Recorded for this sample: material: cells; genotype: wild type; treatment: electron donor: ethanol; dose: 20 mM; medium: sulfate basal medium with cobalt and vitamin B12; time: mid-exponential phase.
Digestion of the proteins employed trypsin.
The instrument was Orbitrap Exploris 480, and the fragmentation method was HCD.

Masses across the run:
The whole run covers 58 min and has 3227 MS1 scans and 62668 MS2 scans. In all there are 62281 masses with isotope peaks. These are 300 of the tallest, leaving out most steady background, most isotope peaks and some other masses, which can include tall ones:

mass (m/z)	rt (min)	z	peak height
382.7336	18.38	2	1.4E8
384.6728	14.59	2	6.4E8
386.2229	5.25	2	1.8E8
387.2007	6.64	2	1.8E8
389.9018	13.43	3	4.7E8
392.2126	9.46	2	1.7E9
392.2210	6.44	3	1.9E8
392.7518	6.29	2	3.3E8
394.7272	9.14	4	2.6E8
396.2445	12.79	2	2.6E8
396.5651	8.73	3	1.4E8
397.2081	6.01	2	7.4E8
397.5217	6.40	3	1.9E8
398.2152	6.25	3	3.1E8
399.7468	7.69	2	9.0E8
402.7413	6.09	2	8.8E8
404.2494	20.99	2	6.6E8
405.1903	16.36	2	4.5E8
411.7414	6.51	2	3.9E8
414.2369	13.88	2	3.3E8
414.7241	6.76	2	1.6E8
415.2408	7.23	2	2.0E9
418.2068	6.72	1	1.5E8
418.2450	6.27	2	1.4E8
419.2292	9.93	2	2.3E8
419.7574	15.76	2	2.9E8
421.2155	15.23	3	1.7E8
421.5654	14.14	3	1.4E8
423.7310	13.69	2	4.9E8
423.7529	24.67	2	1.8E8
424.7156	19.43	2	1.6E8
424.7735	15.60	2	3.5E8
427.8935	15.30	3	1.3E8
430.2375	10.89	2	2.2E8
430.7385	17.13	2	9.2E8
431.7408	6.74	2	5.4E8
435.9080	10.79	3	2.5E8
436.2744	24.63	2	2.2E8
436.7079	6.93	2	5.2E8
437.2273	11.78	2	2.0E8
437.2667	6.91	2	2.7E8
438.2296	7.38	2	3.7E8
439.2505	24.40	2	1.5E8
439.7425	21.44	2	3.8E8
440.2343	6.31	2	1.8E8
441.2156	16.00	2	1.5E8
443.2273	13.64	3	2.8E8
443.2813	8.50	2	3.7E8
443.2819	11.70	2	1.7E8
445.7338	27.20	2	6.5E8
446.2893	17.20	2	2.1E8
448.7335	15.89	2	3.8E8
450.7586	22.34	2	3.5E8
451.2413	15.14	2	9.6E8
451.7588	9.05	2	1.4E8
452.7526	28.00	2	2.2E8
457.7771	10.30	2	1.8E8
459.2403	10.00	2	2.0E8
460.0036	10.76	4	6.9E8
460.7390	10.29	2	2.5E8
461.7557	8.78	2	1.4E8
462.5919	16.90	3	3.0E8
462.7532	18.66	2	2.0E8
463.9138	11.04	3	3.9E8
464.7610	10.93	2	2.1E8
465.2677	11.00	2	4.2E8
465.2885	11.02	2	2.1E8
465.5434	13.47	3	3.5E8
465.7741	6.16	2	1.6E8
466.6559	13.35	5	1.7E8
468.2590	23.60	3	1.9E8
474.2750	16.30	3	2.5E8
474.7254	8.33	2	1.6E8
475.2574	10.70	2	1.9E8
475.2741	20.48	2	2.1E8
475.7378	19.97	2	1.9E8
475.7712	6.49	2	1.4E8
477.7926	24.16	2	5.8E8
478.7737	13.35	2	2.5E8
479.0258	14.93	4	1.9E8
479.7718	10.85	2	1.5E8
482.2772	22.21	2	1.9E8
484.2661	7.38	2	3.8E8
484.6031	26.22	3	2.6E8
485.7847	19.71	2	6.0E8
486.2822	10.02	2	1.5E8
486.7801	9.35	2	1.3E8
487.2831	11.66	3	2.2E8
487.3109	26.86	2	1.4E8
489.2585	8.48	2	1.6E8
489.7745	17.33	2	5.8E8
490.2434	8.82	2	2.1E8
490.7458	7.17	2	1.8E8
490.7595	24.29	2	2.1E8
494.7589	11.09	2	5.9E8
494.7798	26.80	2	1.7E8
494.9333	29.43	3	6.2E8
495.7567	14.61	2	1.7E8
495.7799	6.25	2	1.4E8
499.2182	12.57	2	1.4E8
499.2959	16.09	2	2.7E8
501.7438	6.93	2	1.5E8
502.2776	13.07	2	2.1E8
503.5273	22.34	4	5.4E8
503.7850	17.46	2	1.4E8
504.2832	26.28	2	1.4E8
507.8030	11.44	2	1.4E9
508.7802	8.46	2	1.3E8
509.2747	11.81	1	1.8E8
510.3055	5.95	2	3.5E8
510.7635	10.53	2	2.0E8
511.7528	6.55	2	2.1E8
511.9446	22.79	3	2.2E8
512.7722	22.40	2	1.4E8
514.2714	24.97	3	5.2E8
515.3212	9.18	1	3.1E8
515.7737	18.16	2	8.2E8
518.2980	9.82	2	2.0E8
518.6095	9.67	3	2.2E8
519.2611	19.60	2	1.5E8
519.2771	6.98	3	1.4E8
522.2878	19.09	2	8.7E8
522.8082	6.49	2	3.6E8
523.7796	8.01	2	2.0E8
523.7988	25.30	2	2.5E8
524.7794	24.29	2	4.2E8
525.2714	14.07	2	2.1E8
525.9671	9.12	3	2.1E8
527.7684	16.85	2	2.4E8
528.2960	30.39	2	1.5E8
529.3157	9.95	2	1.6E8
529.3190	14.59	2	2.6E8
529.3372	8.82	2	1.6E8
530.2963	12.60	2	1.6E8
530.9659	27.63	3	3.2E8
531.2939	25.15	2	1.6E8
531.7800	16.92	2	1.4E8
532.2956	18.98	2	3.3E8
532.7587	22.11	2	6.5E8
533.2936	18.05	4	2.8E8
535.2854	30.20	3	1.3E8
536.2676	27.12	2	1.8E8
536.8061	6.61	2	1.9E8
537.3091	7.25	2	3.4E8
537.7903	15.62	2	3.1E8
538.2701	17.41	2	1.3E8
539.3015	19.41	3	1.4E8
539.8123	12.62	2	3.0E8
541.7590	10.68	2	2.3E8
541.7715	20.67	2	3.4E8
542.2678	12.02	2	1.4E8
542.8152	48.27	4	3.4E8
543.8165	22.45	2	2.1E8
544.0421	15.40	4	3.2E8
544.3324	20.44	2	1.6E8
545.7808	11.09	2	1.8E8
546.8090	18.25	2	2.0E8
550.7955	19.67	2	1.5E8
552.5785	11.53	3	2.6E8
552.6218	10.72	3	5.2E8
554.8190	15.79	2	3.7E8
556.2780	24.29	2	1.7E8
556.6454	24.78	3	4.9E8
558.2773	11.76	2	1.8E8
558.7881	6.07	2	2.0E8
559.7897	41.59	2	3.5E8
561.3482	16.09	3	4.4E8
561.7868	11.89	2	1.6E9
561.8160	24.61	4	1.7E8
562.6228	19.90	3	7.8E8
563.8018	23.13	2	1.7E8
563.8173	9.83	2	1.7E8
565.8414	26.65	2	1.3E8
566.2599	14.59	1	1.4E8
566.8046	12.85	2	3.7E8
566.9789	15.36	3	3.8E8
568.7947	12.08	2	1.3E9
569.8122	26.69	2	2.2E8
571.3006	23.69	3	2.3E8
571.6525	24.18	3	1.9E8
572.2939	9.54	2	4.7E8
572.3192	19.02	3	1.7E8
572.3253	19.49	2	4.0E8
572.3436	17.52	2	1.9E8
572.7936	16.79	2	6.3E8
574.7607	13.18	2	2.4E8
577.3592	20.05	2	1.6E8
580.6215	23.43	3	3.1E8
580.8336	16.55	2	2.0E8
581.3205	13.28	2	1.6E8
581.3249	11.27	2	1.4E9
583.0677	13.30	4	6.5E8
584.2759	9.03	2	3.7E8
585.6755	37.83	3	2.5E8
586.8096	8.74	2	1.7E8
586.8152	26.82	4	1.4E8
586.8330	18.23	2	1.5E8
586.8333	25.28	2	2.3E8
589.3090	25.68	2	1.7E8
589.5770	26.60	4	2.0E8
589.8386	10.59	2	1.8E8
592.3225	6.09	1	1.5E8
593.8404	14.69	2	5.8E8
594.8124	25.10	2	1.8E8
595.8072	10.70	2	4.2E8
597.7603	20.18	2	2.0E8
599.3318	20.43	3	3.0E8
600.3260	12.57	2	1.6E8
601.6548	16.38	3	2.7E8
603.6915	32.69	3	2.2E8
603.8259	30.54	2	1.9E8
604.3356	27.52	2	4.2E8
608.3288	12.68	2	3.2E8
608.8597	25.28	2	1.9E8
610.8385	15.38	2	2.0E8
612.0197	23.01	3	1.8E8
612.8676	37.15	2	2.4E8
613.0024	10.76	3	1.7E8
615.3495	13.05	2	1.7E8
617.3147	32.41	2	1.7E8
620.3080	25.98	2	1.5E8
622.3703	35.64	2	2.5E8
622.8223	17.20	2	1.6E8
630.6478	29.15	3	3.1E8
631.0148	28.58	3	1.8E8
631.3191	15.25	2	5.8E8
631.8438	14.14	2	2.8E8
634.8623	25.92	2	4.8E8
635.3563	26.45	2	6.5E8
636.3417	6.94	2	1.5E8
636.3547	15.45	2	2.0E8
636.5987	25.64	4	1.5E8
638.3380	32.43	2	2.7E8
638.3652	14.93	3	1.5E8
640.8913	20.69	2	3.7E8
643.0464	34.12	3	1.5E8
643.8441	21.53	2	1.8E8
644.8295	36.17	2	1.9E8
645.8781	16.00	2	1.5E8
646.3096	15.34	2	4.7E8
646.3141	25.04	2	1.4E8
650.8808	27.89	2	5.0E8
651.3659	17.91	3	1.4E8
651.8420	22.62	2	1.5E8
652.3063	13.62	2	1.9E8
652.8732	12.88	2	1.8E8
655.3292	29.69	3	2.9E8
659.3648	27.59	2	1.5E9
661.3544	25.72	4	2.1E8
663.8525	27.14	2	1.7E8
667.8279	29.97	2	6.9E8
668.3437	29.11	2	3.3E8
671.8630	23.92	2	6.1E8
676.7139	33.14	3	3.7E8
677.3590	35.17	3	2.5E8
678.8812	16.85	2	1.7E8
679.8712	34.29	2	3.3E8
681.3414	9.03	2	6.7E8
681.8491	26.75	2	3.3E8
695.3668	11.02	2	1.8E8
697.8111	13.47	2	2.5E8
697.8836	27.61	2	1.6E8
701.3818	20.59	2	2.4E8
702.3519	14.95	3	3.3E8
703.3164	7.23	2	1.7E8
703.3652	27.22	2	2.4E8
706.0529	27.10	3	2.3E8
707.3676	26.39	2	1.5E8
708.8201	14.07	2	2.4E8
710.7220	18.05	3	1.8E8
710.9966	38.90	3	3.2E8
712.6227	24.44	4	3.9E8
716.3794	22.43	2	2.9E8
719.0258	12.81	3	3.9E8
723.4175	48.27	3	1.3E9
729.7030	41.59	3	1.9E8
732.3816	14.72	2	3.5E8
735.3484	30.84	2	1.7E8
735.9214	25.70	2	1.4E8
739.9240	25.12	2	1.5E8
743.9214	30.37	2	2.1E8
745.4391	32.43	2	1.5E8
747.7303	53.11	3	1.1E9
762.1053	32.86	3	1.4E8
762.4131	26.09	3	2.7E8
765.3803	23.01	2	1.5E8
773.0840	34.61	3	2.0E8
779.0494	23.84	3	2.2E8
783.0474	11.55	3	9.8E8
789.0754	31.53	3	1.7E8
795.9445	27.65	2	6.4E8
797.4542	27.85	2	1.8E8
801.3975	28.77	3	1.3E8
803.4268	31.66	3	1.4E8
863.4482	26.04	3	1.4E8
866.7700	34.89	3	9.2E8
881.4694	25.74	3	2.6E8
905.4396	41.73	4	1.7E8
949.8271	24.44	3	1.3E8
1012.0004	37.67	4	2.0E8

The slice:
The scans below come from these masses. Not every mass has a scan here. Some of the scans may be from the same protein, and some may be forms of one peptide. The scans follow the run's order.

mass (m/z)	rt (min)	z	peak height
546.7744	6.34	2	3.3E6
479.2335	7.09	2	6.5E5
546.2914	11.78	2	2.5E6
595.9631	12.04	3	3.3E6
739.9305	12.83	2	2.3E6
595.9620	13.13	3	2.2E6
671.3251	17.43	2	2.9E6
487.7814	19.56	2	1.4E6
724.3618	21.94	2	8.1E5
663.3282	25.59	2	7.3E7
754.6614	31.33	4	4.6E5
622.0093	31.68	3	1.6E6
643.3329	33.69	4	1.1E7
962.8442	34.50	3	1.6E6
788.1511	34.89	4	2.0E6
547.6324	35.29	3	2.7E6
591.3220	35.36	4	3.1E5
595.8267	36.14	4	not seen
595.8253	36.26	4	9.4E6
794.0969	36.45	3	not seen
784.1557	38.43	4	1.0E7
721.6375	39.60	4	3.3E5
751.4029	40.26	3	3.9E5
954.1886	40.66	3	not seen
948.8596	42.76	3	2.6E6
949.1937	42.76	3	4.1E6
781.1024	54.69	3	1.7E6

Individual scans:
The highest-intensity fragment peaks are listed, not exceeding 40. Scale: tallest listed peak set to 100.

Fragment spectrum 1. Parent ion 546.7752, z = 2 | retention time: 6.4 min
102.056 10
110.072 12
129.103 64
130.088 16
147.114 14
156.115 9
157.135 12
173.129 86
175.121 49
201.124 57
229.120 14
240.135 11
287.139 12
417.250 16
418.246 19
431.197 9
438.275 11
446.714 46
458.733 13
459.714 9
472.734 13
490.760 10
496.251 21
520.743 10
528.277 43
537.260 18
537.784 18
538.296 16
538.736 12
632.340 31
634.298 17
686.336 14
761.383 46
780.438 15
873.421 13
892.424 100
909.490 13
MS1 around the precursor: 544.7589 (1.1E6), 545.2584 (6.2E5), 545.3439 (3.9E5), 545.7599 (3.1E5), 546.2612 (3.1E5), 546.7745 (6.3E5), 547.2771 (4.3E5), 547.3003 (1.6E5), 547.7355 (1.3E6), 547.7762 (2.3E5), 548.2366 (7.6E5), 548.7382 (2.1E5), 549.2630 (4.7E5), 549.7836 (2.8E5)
Annotated peaks:
175.121	y_1
632.340	y_5
761.383	y_6
892.424	y_7
446.714	y_7^2+
496.251	y_8^2+
201.124	b_2
459.714	b_8^2+
287.139	y_2-NH3
173.129	a_2
102.056	immonium E
Proposed peptides:
1. TVMEKEAER	99%

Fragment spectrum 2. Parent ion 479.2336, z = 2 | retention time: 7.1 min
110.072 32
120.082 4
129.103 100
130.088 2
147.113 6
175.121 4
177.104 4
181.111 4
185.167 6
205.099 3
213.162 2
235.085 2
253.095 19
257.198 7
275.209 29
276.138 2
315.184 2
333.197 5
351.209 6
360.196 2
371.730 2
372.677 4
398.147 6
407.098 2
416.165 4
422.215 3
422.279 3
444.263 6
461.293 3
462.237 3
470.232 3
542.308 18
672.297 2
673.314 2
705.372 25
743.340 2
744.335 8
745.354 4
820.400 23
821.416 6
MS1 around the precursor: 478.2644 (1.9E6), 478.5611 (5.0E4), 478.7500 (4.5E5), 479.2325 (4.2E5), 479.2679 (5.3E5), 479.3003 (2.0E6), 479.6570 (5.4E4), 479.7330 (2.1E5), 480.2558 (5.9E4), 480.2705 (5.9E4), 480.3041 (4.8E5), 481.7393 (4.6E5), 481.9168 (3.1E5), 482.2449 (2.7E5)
Annotated peaks:
175.121	y_1
542.308	y_5
705.372	y_6
820.400	y_7
253.095	b_2
235.085	b_2-H2O
398.147	b_3-H2O
470.232	precursor-H2O^2+
110.072	immonium H
Proposed peptides:
1. HDYPGNVR	99%

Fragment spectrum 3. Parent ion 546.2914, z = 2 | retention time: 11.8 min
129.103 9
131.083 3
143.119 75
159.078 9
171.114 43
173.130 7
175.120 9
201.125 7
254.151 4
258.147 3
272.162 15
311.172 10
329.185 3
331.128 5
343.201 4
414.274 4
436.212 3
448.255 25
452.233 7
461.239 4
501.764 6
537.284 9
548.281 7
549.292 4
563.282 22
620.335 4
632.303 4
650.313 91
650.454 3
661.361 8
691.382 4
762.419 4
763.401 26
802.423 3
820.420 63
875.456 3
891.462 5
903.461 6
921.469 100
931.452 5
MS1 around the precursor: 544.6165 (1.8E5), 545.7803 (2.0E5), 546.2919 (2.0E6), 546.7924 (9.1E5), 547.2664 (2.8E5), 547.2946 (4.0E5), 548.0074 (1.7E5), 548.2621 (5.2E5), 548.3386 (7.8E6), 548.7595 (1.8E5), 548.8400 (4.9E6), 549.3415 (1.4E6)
Annotated peaks:
175.120	y_1
448.255	y_4
563.282	y_5
650.313	y_6
763.401	y_7
820.420	y_8
921.469	y_9
461.239	y_9^2+
171.114	b_2
272.162	b_3
329.185	b_4
632.303	y_6-H2O
903.461	y_9-H2O
452.233	y_9-H2O^2+
501.764	y_10-H2O^2+
254.151	b_3-H2O
311.172	b_4-H2O
143.119	a_2
537.284	precursor-H2O^2+
131.083	int(TG-CO)
159.078	int(TG)
173.130	int(VT-CO)
201.125	int(VT)
258.147	int(VTG)
Proposed peptides:
1. AVTGLSDTATR	99%

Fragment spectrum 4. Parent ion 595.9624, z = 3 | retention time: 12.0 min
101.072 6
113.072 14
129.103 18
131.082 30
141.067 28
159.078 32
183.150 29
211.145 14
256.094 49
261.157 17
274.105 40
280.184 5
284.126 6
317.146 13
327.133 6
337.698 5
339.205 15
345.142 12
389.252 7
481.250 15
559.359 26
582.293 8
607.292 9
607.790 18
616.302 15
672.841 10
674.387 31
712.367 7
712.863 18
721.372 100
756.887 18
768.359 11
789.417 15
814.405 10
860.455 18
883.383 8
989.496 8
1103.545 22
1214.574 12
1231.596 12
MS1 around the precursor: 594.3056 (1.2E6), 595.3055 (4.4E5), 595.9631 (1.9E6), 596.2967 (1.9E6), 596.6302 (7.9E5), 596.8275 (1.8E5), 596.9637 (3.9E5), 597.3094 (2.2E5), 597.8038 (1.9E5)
Annotated peaks:
721.372	y_11^2+
756.887	y_12^2+
814.405	y_13^2+
159.078	b_2
274.105	b_3
345.142	b_4
129.103	y_1-H2O
712.367	y_11-H2O^2+
712.863	y_11-NH3^2+
141.067	b_2-H2O
256.094	b_3-H2O
327.133	b_4-H2O
131.082	a_2
317.146	a_4
101.072	immonium Q
Proposed peptides:
1. ASDALGWVYQFWQSK	35%
2. something unlisted	65%

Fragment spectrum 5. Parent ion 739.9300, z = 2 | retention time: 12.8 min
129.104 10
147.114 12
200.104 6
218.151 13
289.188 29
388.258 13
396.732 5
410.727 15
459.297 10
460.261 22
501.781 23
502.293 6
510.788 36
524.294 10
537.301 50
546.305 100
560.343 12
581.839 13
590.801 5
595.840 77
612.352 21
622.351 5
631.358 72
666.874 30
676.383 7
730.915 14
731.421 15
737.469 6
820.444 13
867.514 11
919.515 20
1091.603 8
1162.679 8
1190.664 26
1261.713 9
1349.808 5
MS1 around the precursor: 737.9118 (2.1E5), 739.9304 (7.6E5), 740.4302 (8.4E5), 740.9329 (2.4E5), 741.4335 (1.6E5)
Annotated peaks:
147.114	y_1
218.151	y_2
289.188	y_3
388.258	y_4
459.297	y_5
560.343	y_6
867.514	y_9
612.352	b_6
820.444	b_8
410.727	b_8^2+
919.515	b_9
460.261	b_9^2+
510.788	b_10^2+
1091.603	b_11
546.305	b_11^2+
1190.664	b_12
595.840	b_12^2+
1261.713	b_13
631.358	b_13^2+
666.874	b_14^2+
129.104	y_1-H2O
501.781	b_10-H2O^2+
537.301	b_11-H2O^2+
622.351	b_13-H2O^2+
1162.679	a_12
731.421	precursor-NH3^2+
Proposed peptides:
1. LGGRIDAHVTAVAAK	99%

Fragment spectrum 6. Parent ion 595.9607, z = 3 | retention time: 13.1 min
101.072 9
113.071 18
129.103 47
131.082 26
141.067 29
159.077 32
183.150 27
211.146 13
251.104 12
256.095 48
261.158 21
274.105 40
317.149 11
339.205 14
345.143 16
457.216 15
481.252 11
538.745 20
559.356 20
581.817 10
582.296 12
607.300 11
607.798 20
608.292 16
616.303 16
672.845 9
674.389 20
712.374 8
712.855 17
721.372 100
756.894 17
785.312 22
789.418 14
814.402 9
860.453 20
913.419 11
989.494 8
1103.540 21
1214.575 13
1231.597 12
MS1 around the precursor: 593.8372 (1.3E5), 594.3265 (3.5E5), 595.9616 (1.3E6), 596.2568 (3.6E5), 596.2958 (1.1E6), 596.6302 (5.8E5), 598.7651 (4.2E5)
Annotated peaks: nothing assigned
Proposed peptides: no peptide assigned

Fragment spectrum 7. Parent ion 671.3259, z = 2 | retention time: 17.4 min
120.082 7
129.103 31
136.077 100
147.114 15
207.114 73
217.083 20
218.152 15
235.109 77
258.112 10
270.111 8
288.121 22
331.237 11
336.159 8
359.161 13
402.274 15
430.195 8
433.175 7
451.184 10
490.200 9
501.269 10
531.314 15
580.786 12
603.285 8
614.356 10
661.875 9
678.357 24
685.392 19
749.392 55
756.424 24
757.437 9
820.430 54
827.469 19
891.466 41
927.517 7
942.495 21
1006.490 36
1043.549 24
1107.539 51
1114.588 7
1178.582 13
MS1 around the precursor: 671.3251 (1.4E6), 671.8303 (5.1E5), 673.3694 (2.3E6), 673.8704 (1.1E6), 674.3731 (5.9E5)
Annotated peaks:
147.114	y_1
218.152	y_2
331.237	y_3
402.274	y_4
531.314	y_5
678.357	y_6
749.392	y_7
820.430	y_8
891.466	y_9
1006.490	y_10
1107.539	y_11
1178.582	y_12
235.109	b_2
336.159	b_3
451.184	b_4
129.103	y_1-H2O
614.356	y_6-CH4SO
685.392	y_7-CH4SO
827.469	y_9-CH4SO
942.495	y_10-CH4SO
1043.549	y_11-CH4SO
1114.588	y_12-CH4SO
580.786	y_12-H2O^2+
433.175	b_4-H2O
207.114	a_2
217.083	int(TD)
258.112	int(DAA)
270.111	int(ATD-H2O)
288.121	int(ATD)
359.161	int(ATDA)
136.077	immonium Y
Proposed peptides:
1. YATDAAAM(+15.99)EALAK	99%

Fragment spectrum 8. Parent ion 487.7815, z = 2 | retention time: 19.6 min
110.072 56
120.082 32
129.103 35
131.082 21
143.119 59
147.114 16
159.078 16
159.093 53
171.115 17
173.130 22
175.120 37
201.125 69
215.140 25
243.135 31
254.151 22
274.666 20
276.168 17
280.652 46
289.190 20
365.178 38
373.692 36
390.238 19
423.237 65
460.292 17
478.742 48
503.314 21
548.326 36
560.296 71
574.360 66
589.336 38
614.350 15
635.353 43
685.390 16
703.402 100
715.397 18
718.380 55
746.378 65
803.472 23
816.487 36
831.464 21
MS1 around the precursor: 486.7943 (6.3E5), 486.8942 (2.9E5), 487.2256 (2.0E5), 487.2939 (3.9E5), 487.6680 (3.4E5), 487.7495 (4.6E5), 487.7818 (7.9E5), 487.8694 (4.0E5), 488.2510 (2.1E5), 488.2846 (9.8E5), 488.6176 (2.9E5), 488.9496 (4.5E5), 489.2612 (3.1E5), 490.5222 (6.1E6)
Annotated peaks:
147.114	y_1
289.190	y_3
390.238	y_4
574.360	y_6
703.402	y_7
816.487	y_8
159.078	b_2
129.103	y_1-H2O
201.125	y_2-NH3
685.390	y_7-H2O
254.151	b_3-H2O
131.082	a_2
Proposed peptides:
1. ASLEALTAAK	99%

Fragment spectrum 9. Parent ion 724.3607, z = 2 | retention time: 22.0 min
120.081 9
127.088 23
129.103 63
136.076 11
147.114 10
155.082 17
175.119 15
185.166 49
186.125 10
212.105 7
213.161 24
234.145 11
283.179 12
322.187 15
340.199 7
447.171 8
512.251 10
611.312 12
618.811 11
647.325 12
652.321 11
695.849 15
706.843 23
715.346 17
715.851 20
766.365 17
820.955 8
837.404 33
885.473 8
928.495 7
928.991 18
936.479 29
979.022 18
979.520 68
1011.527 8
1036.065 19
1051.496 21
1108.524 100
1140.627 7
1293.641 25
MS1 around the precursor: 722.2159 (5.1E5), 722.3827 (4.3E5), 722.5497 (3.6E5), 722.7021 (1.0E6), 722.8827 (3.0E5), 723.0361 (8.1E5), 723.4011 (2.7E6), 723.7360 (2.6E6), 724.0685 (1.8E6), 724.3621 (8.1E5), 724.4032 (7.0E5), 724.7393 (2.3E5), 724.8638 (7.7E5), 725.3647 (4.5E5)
Annotated peaks:
175.119	y_1
652.321	y_5
766.365	y_6
837.404	y_7
936.479	y_8
1051.496	y_9
1108.524	y_10
618.811	y_11^2+
1293.641	y_12
647.325	y_12^2+
695.849	y_13^2+
155.082	b_2
212.105	b_3
340.199	b_4
512.251	b_6
611.312	b_7
322.187	b_4-H2O
127.088	a_2
715.346	precursor-H2O^2+
715.851	precursor-NH3^2+
186.125	int(GK)
283.179	int(PGK)
120.081	immonium F
Proposed peptides:
1. GPGKGDVANGWFSR	99%

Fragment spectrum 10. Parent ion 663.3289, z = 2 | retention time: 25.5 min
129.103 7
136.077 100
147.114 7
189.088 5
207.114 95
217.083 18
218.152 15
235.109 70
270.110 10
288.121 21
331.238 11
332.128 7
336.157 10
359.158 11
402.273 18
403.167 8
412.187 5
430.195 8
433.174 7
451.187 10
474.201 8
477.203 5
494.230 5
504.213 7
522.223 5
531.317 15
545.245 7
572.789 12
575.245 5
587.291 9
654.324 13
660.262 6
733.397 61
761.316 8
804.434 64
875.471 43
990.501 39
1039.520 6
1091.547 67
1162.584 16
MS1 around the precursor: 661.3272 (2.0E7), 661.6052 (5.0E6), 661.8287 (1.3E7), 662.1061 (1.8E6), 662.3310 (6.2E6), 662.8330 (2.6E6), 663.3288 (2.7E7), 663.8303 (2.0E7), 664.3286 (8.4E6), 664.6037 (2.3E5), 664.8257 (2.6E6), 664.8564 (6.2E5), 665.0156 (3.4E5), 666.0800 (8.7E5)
Against scan 7, the neutral mass is about 15.99 Da lighter. The peaks in common include that scan's b_2, b_3, b_4, y_1, y_2, y_3, y_4 and y_5. Shifted by that mass: that scan's y_7 to 733.397, y_8 to 804.434, y_9 to 875.471, y_10 to 990.501, y_11 to 1091.547.
Annotated peaks:
147.114	y_1
218.152	y_2
331.238	y_3
402.273	y_4
531.317	y_5
733.397	y_7
804.434	y_8
875.471	y_9
990.501	y_10
1091.547	y_11
1162.584	y_12
235.109	b_2
336.157	b_3
451.187	b_4
522.223	b_5
129.103	y_1-H2O
572.789	y_12-H2O^2+
433.174	b_4-H2O
504.213	b_5-H2O
575.245	b_6-H2O
207.114	a_2
494.230	a_5
654.324	precursor-H2O^2+
189.088	int(TD-CO)
217.083	int(TD)
270.110	int(ATD-H2O)
288.121	int(ATD)
332.128	int(AME)
359.158	int(ATDA)
403.167	int(AAME)
136.077	immonium Y
Proposed peptides:
1. YATDAAAMEALAK	99%

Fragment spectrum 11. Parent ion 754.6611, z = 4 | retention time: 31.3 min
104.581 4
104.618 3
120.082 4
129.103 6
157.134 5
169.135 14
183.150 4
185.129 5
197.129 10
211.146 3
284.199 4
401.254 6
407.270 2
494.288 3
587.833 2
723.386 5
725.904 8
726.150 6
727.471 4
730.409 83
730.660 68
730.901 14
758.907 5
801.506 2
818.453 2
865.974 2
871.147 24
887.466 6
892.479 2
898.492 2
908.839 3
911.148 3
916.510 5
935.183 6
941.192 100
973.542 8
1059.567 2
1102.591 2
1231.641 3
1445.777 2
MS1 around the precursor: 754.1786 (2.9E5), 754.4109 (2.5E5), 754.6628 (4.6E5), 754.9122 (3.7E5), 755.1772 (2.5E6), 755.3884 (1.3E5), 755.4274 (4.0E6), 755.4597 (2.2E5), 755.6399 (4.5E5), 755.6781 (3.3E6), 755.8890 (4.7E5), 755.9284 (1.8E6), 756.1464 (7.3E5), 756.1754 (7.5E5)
Annotated peaks:
818.453	y_8
725.904	y_14^2+
887.466	y_25^3+
911.148	y_26^3+
185.129	b_2
284.199	b_3
129.103	y_1-H2O
157.134	a_2
120.082	immonium F
Proposed peptides:
1. AIVAPSADEQTIRPDATTLFVAGAGWTKK as its M+1 isotope	60%
2. something unlisted	40%

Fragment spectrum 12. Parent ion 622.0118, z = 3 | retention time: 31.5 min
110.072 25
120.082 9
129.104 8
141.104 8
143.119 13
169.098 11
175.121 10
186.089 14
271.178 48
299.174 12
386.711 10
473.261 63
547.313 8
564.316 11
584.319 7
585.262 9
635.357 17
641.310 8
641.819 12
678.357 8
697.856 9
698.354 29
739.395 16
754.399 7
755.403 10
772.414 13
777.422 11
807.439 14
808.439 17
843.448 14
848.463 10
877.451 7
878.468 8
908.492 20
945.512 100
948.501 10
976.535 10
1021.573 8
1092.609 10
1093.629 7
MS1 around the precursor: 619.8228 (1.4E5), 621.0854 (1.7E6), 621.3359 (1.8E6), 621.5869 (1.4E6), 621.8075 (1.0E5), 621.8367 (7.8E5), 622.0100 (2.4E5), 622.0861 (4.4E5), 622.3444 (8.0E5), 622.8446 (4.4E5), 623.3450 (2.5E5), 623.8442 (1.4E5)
Annotated peaks:
175.121	y_1
564.316	y_4
635.357	y_5
772.414	y_6
386.711	y_6^2+
843.448	y_7
585.262	b_5
698.354	b_6
908.492	b_8
1021.573	b_9
1092.609	b_10
754.399	y_6-H2O
110.072	immonium H
120.082	immonium F
Proposed peptides:
1. SRPEDIPLLAHAFIER	99%
Probably mixed in: AGGIPAVMSELAK, charge 2, m/z 622.34; its peaks: b_3 186.089, b_4 299.174, y_5 547.313, y_6 678.357, y_7 777.422, y_8 848.463, y_9 945.512

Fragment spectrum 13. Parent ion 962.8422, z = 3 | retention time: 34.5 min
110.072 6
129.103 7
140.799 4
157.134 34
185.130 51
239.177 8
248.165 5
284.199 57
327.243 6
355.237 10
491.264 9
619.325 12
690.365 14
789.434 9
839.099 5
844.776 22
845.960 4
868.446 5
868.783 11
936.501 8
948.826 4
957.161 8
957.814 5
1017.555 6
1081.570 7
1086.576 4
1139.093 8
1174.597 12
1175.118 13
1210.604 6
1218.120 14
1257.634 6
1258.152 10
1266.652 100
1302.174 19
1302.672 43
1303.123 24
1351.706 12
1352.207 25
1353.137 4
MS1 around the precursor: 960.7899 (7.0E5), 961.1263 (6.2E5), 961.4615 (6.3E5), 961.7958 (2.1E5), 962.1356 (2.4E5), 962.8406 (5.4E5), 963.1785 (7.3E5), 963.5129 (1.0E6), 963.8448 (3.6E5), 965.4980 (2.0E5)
Annotated peaks:
248.165	y_2
491.264	y_4
619.325	y_6
690.365	y_7
789.434	y_8
936.501	y_9
845.960	y_16^2+
1081.570	y_20^2+
1139.093	y_21^2+
1174.597	y_22^2+
1218.120	y_23^2+
1266.652	y_24^2+
1302.174	y_25^2+
868.446	y_25^3+
1351.706	y_26^2+
185.130	b_2
284.199	b_3
355.237	b_4
129.103	y_1-H2O
1257.634	y_24-H2O^2+
1258.152	y_24-NH3^2+
157.134	a_2
327.243	a_4
957.161	precursor-NH3^3+
868.783	y_25^3+ isotope
1302.672	y_25^2+ isotope
1352.207	y_26^2+ isotope
Proposed peptides:
1. AIVAPSADEQTIRPDATTLFVAGAGWTK	99%

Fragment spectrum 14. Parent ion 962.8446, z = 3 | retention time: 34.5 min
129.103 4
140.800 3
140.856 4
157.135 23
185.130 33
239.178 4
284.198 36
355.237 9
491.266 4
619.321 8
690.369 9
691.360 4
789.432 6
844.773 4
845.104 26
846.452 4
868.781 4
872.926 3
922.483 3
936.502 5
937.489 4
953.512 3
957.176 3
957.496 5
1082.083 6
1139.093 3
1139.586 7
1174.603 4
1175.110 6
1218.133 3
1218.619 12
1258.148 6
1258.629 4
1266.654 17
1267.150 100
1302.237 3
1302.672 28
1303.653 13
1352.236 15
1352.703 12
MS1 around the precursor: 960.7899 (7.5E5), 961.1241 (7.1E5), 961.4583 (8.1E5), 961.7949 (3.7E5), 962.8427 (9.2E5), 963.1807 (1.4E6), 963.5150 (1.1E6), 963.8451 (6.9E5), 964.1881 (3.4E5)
Same precursor as scan 13 and at about the same time. Recurring here: scan 13's y_6, y_7, y_8, y_9, y_21^2+, y_22^2+, y_23^2+ and y_24^2+.
Annotated peaks:
491.266	y_4
619.321	y_6
690.369	y_7
789.432	y_8
936.502	y_9
1139.093	y_21^2+
1174.603	y_22^2+
1218.133	y_23^2+
1266.654	y_24^2+
185.130	b_2
284.198	b_3
355.237	b_4
1352.703	b_13
129.103	y_1-H2O
1258.148	y_24-NH3^2+
1218.619	b_25-NH3^2+
157.135	a_2
957.176	precursor-NH3^3+
1139.586	y_21^2+ isotope
1175.110	y_22^2+ isotope
Proposed peptides:
1. AIVAPSADEQTIRPDATTLFVAGAGWTK	90%

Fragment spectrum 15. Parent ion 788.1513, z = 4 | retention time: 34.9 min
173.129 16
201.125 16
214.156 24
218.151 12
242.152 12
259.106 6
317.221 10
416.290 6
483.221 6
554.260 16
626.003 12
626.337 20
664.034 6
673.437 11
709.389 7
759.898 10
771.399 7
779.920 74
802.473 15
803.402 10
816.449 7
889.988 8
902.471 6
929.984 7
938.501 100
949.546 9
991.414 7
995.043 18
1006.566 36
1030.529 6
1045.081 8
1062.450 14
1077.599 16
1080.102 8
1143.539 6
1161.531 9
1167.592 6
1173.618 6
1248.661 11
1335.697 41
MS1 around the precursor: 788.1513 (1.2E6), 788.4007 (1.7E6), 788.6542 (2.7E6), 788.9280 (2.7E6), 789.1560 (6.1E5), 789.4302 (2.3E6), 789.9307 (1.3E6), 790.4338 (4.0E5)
Annotated peaks:
803.402	y_8
902.471	y_9
1030.529	y_10
1167.592	y_11
759.898	y_14^2+
816.449	y_15^2+
889.988	y_16^2+
938.501	y_17^2+
626.003	y_17^3+
995.043	y_18^2+
1080.102	y_20^2+
201.125	b_2
991.414	b_10
1062.450	b_11
1161.531	b_12
929.984	y_17-NH3^2+
173.129	a_2
626.337	y_17^3+ isotope
Proposed peptides:
1. SLVDM(+15.99)GGEGEAVLPFLTHLHQVGQTGSTPR	90%
Probably mixed in: QISGNAGFEGSIVVAK, charge 2, m/z 788.93; its peaks: y_2 218.151, b_2 242.152, y_3 317.221, y_4 416.290, y_8 802.473, y_9 949.546, y_10 1006.566, y_11 1077.599, y_13 1248.661, y_14 1335.697

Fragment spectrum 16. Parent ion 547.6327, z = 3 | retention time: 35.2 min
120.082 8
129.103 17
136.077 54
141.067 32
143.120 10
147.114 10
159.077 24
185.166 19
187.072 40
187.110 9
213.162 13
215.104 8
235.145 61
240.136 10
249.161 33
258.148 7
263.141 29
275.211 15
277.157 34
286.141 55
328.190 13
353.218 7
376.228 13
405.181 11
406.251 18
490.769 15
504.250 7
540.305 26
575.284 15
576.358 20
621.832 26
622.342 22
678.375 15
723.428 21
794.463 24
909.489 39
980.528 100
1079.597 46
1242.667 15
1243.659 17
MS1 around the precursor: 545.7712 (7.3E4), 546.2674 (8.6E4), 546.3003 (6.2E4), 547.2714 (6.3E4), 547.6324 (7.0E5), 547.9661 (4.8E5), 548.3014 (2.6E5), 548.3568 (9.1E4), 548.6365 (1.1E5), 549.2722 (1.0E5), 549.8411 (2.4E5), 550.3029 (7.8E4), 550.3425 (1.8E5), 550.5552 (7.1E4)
Annotated peaks:
147.114	y_1
275.211	y_2
406.251	y_3
576.358	y_5
723.428	y_6
794.463	y_7
909.489	y_8
980.528	y_9
490.769	y_9^2+
1079.597	y_10
540.305	y_10^2+
1242.667	y_11
621.832	y_11^2+
678.375	y_12^2+
187.072	b_2
286.141	b_3
129.103	y_1-H2O
159.077	a_2
258.148	a_3
185.166	int(VL-CO)
187.110	int(DV-CO)
213.162	int(VL)
215.104	int(DV)
235.145	int(YV-CO)
249.161	int(LY-CO)
263.141	int(YV)
277.157	int(LY)
328.190	int(DVL)
376.228	int(VLY)
405.181	int(ADAF)
120.082	immonium F
136.077	immonium Y
Proposed peptides:
1. ADVLYVADAFAVMKK	99%

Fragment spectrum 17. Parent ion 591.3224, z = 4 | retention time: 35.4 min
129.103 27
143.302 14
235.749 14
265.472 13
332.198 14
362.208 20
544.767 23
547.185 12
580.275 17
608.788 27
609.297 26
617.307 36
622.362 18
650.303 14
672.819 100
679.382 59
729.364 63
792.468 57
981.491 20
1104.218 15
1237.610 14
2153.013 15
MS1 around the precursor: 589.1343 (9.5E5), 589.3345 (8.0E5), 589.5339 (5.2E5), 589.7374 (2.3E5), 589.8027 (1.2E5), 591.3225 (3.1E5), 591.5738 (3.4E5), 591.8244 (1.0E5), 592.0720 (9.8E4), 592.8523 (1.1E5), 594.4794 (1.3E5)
Annotated peaks:
362.208	y_4
622.362	y_6
679.382	y_7
792.468	y_8
544.767	b_11^2+
580.275	b_12^2+
608.788	b_13^2+
672.819	b_14^2+
729.364	b_15^2+
129.103	y_1-H2O
Proposed peptides:
1. KQADGAPHT(-18.01)AEAGQLILGFLGASK	20%
2. KQAD(-18.01)GAPHTAEAGQLILGFLGASK	15%
3. KQADGAPHTAE(-18.01)AGQLILGFLGASK	5%
4. something unlisted	60%
Positional isomers that this scan does not fully resolve.

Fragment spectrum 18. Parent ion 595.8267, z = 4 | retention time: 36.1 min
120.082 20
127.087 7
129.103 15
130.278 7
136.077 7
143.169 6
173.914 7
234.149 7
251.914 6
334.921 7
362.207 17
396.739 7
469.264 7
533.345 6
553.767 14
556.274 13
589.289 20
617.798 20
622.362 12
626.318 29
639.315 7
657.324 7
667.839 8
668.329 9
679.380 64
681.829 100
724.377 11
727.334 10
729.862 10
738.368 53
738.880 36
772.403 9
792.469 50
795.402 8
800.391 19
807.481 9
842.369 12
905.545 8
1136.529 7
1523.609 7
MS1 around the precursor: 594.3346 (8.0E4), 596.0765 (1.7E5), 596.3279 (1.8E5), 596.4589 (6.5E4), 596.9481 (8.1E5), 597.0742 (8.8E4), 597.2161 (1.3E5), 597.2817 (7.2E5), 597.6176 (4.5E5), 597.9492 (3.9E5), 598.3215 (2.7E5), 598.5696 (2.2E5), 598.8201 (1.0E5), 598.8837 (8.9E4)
Annotated peaks:
234.149	y_2
362.207	y_4
622.362	y_6
679.380	y_7
792.469	y_8
396.739	y_8^2+
905.545	y_9
553.767	b_11^2+
589.289	b_12^2+
617.798	b_13^2+
681.829	b_14^2+
738.368	b_15^2+
129.103	y_1-H2O
729.862	b_15-NH3^2+
120.082	immonium F
Proposed peptides:
1. KQADGAPHTAEAGQLILGFLGASK	90%

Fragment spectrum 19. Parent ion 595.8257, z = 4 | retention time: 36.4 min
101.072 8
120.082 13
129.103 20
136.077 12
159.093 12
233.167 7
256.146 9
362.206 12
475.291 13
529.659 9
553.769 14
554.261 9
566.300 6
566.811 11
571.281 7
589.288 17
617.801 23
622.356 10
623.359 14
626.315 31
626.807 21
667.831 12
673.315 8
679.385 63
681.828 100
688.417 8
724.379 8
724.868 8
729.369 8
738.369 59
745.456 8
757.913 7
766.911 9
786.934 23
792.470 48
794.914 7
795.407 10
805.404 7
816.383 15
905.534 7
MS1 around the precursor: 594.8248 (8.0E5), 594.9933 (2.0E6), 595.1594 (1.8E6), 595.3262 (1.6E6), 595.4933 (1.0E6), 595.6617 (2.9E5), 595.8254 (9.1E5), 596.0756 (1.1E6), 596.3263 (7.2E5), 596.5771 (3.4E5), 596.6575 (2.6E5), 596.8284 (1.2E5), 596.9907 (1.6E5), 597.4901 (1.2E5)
Same precursor as scan 18 and at about the same time. Shared peaks include that scan's b_12^2+, b_13^2+, b_14^2+, b_15^2+, y_4, y_6, y_7 and y_8.
Annotated peaks:
362.206	y_4
475.291	y_5
622.356	y_6
679.385	y_7
792.470	y_8
571.281	b_6
805.404	b_8
553.769	b_11^2+
589.288	b_12^2+
617.801	b_13^2+
681.828	b_14^2+
738.369	b_15^2+
794.914	b_16^2+
129.103	y_1-H2O
554.261	b_6-NH3
673.315	b_14-NH3^2+
729.369	b_15-H2O^2+
101.072	immonium Q
120.082	immonium F
Proposed peptides:
1. KQADGAPHTAEAGQLILGFLGASK	99%

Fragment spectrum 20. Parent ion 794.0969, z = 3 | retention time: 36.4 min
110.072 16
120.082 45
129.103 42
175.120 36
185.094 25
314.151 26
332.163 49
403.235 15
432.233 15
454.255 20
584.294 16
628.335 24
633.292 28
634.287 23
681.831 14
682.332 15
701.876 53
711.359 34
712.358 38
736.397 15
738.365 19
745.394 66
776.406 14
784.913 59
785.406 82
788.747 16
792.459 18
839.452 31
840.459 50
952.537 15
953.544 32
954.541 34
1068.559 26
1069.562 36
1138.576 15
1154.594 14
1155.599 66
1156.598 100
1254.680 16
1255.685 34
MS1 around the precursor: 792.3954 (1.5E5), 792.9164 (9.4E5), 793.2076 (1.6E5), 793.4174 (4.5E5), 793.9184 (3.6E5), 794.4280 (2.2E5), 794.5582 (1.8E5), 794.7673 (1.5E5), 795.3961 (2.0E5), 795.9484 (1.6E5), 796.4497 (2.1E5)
The same neutral mass as scan 19, in a different charge state and at about the same time. The peaks in common include that scan's b_14^2+, b_15^2+ and y_8.
Annotated peaks:
792.459	y_8
681.831	b_14^2+
738.365	b_15^2+
129.103	y_1-H2O
110.072	immonium H
120.082	immonium F
682.332	b_14^2+ isotope
Proposed peptides:
1. KQADGAPHTAEAGQLILGFLGASK	60%
2. something unlisted	40%

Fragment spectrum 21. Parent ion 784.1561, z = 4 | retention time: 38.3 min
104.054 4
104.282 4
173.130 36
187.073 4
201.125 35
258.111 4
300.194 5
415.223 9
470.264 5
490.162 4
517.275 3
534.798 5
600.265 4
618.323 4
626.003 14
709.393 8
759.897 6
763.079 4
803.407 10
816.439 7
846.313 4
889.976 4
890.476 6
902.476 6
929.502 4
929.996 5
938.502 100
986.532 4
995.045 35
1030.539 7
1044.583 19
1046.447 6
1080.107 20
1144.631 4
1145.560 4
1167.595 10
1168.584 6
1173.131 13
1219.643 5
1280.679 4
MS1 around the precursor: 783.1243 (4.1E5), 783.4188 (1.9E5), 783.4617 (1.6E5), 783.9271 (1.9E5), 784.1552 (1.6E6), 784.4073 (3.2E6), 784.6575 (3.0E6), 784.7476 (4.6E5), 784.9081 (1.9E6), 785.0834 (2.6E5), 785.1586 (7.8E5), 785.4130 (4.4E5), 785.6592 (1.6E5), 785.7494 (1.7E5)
Relative to scan 15, this peptide measures about 15.98 Da lighter. The peaks in common include scan 15's y_11, y_14^2+, y_15^2+, y_16^2+, y_17^2+, y_17^3+, y_18^2+ and y_20^2+. Shifted by that mass: scan 15's b_11 to 1046.447.
Annotated peaks:
517.275	y_5
618.323	y_6
803.407	y_8
902.476	y_9
1030.539	y_10
1167.595	y_11
1280.679	y_12
759.897	y_14^2+
816.439	y_15^2+
889.976	y_16^2+
938.502	y_17^2+
626.003	y_17^3+
995.045	y_18^2+
1044.583	y_19^2+
1080.107	y_20^2+
1144.631	y_21^2+
1173.131	y_22^2+
201.125	b_2
300.194	b_3
415.223	b_4
1046.447	b_11
929.502	y_17-H2O^2+
929.996	y_17-NH3^2+
986.532	y_18-NH3^2+
173.130	a_2
187.073	int(GE)
258.111	int(GEA)
104.054	immonium M
890.476	y_16^2+ isotope
Proposed peptides:
1. SLVDMGGEGEAVLPFLTHLHQVGQTGSTPR	99%

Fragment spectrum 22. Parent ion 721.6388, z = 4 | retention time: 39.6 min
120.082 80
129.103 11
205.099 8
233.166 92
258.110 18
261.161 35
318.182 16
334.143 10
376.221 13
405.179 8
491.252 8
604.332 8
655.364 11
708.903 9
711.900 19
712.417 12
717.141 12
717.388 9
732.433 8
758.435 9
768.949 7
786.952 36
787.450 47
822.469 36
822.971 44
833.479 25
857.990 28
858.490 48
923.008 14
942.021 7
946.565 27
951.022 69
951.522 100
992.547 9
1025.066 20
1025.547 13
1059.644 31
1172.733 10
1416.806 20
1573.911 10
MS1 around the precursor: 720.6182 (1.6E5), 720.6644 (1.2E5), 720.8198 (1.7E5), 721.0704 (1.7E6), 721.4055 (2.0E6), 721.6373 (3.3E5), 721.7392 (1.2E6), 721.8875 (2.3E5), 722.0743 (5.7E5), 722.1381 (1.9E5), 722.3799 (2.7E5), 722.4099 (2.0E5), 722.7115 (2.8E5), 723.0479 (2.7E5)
Annotated peaks:
992.547	y_11
655.364	y_14^2+
711.900	y_15^2+
129.103	y_1-H2O
120.082	immonium F
Proposed peptides:
1. QADGAPHTAEAGQLILGFLGASKASLGSSK as its M+1 isotope	60%
2. something unlisted	40%

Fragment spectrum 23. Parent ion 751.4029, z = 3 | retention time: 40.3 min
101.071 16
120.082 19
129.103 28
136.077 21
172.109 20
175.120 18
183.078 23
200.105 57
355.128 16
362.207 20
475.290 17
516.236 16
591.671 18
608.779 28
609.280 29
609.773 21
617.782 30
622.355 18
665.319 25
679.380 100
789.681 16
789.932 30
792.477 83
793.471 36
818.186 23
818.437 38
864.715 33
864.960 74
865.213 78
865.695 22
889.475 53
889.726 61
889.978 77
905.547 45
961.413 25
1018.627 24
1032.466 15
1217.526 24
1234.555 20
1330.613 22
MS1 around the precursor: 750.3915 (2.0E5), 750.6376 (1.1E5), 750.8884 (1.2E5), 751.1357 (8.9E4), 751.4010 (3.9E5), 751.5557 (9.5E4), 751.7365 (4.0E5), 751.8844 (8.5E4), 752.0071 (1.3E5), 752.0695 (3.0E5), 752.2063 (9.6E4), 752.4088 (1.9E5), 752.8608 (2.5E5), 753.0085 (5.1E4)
Against scan 19, this peptide measures about 128.09 Da lighter. Shared peaks include that scan's y_4, y_5, y_6, y_7 and y_8. Shifted by that mass, divided by the ion's charge: that scan's b_14^2+ to 617.782 (b_13^2+ here).
Annotated peaks:
362.207	y_4
475.290	y_5
622.355	y_6
679.380	y_7
792.477	y_8
905.547	y_9
1018.627	y_10
200.105	b_2
1234.555	b_13
617.782	b_13^2+
129.103	y_1-H2O
183.078	b_2-NH3
355.128	b_4-NH3
961.413	b_10-NH3
1032.466	b_11-NH3
516.236	b_11-H2O^2+
1217.526	b_13-NH3
608.779	b_13-H2O^2+
1330.613	b_14-NH3
665.319	b_14-H2O^2+
101.071	a_1
172.109	a_2
120.082	immonium F
609.280	b_13-H2O^2+ isotope
Proposed peptides:
1. QADGAPHTAEAGQLILGFLGASK	90%

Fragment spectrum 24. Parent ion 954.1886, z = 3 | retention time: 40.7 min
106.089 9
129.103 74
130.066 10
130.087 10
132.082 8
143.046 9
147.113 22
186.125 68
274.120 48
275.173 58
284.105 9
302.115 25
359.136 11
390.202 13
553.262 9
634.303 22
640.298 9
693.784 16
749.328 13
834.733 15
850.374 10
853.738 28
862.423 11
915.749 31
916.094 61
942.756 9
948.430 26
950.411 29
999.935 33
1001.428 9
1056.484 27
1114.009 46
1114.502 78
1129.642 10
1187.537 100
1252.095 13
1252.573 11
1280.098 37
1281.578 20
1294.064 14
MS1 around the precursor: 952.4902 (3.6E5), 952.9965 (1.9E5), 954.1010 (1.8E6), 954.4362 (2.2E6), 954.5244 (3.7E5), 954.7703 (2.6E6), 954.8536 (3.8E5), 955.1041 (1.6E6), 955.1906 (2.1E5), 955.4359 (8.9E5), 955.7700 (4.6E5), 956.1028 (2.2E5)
Annotated peaks:
147.113	y_1
129.103	y_1-H2O
130.087	y_1-NH3
1129.642	y_19-H2O^2+
Proposed peptides:
1. NGVENAIHIPYHVLM(+15.99)ELEALKKTPK	50%
2. M(+15.99)ETILFISPVAADGSLPKASLEALTAAK	5%
3. something unlisted	45%
Different peptides fit this precursor.

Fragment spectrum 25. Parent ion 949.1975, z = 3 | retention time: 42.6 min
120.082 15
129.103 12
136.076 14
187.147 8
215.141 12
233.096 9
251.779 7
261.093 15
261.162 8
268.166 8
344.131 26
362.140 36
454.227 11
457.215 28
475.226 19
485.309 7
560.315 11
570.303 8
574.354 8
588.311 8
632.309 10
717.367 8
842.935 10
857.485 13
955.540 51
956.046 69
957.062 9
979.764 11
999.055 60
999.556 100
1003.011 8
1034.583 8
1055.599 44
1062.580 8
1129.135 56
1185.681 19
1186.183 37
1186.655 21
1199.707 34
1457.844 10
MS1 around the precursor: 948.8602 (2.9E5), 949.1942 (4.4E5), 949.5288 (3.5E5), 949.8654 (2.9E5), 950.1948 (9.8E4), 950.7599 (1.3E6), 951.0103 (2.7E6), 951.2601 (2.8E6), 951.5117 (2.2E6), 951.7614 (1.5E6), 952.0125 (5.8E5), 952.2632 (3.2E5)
Annotated peaks:
574.354	y_6
1199.707	y_12
857.485	y_18^2+
955.540	y_20^2+
999.055	y_21^2+
1055.599	y_22^2+
1129.135	y_23^2+
1185.681	y_24^2+
261.093	b_2
362.140	b_3
475.226	b_4
588.311	b_5
129.103	y_1-H2O
485.309	y_5-H2O
344.131	b_3-H2O
457.215	b_4-H2O
570.303	b_5-H2O
717.367	b_6-H2O
1062.580	b_21-H2O^2+
233.096	a_2
560.315	a_5
187.147	int(TI-CO)
215.141	int(TI)
261.162	int(LF)
268.166	int(PVA)
120.082	immonium F
956.046	y_20^2+ isotope
999.556	y_21^2+ isotope
1186.183	y_24^2+ isotope
Proposed peptides:
1. METILFISPVAADGSLPKASLEALTAAK as its M+1 isotope	90%

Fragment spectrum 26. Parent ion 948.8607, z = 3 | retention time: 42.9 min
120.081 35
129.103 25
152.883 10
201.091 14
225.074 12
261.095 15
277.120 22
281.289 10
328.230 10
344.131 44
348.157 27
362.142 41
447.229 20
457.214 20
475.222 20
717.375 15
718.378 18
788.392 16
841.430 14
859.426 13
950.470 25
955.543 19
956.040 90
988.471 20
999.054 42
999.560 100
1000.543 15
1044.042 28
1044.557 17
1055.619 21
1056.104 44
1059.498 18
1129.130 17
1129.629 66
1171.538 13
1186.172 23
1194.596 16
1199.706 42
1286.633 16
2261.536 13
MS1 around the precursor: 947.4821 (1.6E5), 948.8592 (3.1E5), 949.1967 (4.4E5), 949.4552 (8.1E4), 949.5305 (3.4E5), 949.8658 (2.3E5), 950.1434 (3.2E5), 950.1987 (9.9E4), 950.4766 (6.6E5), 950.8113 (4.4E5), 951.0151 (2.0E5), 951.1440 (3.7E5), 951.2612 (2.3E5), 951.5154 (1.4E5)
Annotated peaks:
1199.706	y_12
955.543	y_20^2+
999.054	y_21^2+
1129.130	y_23^2+
261.095	b_2
362.142	b_3
475.222	b_4
129.103	y_1-H2O
344.131	b_3-H2O
457.214	b_4-H2O
717.375	b_6-H2O
447.229	a_4
120.081	immonium F
999.560	y_21^2+ isotope
Proposed peptides:
1. METILFISPVAADGSLPKASLEALTAAK	90%

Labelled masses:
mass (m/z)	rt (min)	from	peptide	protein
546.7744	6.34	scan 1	TVMEKEAER	Histone deacetylase (A0A4P6HPW3)
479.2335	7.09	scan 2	HDYPGNVR	Fis family transcriptional regulator (A0A4P6HRF4)
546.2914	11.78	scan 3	AVTGLSDTATR	Fis family transcriptional regulator (A0A4P6HRF4)
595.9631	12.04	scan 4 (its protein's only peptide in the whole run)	ASDALGWVYQFWQSK (only a guess)	site-specific DNA-methyltransferase (adenine-specific) (A0A6N7IWA7), if the peptide is right (rests on one peptide)
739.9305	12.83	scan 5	LGGRIDAHVTAVAAK	Electron transfer flavoprotein subunit alpha (A0A4P6HI49)
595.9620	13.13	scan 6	no label	-
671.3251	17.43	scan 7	YATDAAAM(+15.99)EALAK	Electron transfer flavoprotein subunit alpha (A0A4P6HI49)
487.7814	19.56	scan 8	ASLEALTAAK	Electron transfer flavoprotein subunit alpha (A0A4P6HI49)
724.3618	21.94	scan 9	GPGKGDVANGWFSR	Histone deacetylase (A0A4P6HPW3)
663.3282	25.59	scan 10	YATDAAAMEALAK	Electron transfer flavoprotein subunit alpha (A0A4P6HI49)
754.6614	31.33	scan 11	AIVAPSADEQTIRPDATTLFVAGAGWTKK as its M+1 isotope (uncertain)	Electron transfer flavoprotein subunit alpha (A0A4P6HI49), if the peptide is right
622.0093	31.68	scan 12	SRPEDIPLLAHAFIER	Fis family transcriptional regulator (A0A4P6HRF4)
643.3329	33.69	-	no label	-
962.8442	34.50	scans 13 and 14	AIVAPSADEQTIRPDATTLFVAGAGWTK	Electron transfer flavoprotein subunit alpha (A0A4P6HI49)
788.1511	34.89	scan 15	SLVDM(+15.99)GGEGEAVLPFLTHLHQVGQTGSTPR	Electron transfer flavoprotein subunit alpha (A0A4P6HI49)
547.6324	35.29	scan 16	ADVLYVADAFAVMKK	Electron transfer flavoprotein subunit alpha (A0A4P6HI49)
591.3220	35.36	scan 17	KQADGAPHT(-18.01)AEAGQLILGFLGASK (only a guess)	Electron transfer flavoprotein subunit alpha (A0A4P6HI49), if the peptide is right
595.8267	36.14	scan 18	KQADGAPHTAEAGQLILGFLGASK	Electron transfer flavoprotein subunit alpha (A0A4P6HI49)
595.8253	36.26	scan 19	KQADGAPHTAEAGQLILGFLGASK	Electron transfer flavoprotein subunit alpha (A0A4P6HI49)
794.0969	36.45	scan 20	KQADGAPHTAEAGQLILGFLGASK (uncertain)	Electron transfer flavoprotein subunit alpha (A0A4P6HI49), if the peptide is right
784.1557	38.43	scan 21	SLVDMGGEGEAVLPFLTHLHQVGQTGSTPR	Electron transfer flavoprotein subunit alpha (A0A4P6HI49)
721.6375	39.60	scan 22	QADGAPHTAEAGQLILGFLGASKASLGSSK as its M+1 isotope (uncertain)	Electron transfer flavoprotein subunit alpha (A0A4P6HI49), if the peptide is right
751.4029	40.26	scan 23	QADGAPHTAEAGQLILGFLGASK	Electron transfer flavoprotein subunit alpha (A0A4P6HI49)
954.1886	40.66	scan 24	NGVENAIHIPYHVLM(+15.99)ELEALKKTPK (uncertain)	-
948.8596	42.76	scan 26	METILFISPVAADGSLPKASLEALTAAK	Electron transfer flavoprotein subunit alpha (A0A4P6HI49)
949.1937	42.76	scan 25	METILFISPVAADGSLPKASLEALTAAK as its M+1 isotope	Electron transfer flavoprotein subunit alpha (A0A4P6HI49)
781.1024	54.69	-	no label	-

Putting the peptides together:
- Scans 1 and 9: 2 peptides of Histone deacetylase (C3Y92_19705, A0A4P6HPW3, Solidesulfovibrio carbinolicus). These scans cover residues 93-101 and 336-349 of its 438 residues.
- Scans 2, 3 and 12: 3 peptides of Fis family transcriptional regulator (C3Y92_03345, A0A4P6HRF4, Solidesulfovibrio carbinolicus). These scans cover residues 310-325, 333-343 and 348-355 of its 443 residues.
- Scans 5, 7, 8, 10, 13, 14, 15, 16, 18, 19, 21, 23, 25 and 26: 9 peptides of Electron transfer flavoprotein subunit alpha (C3Y92_01760, A0A4P6HI49, Solidesulfovibrio carbinolicus). These scans cover residues 1-28, 73-85, 111-125, 190-241, 249-278 and 319-333 of its 339 residues. Scans 11, 17, 20 and 22 may belong here too.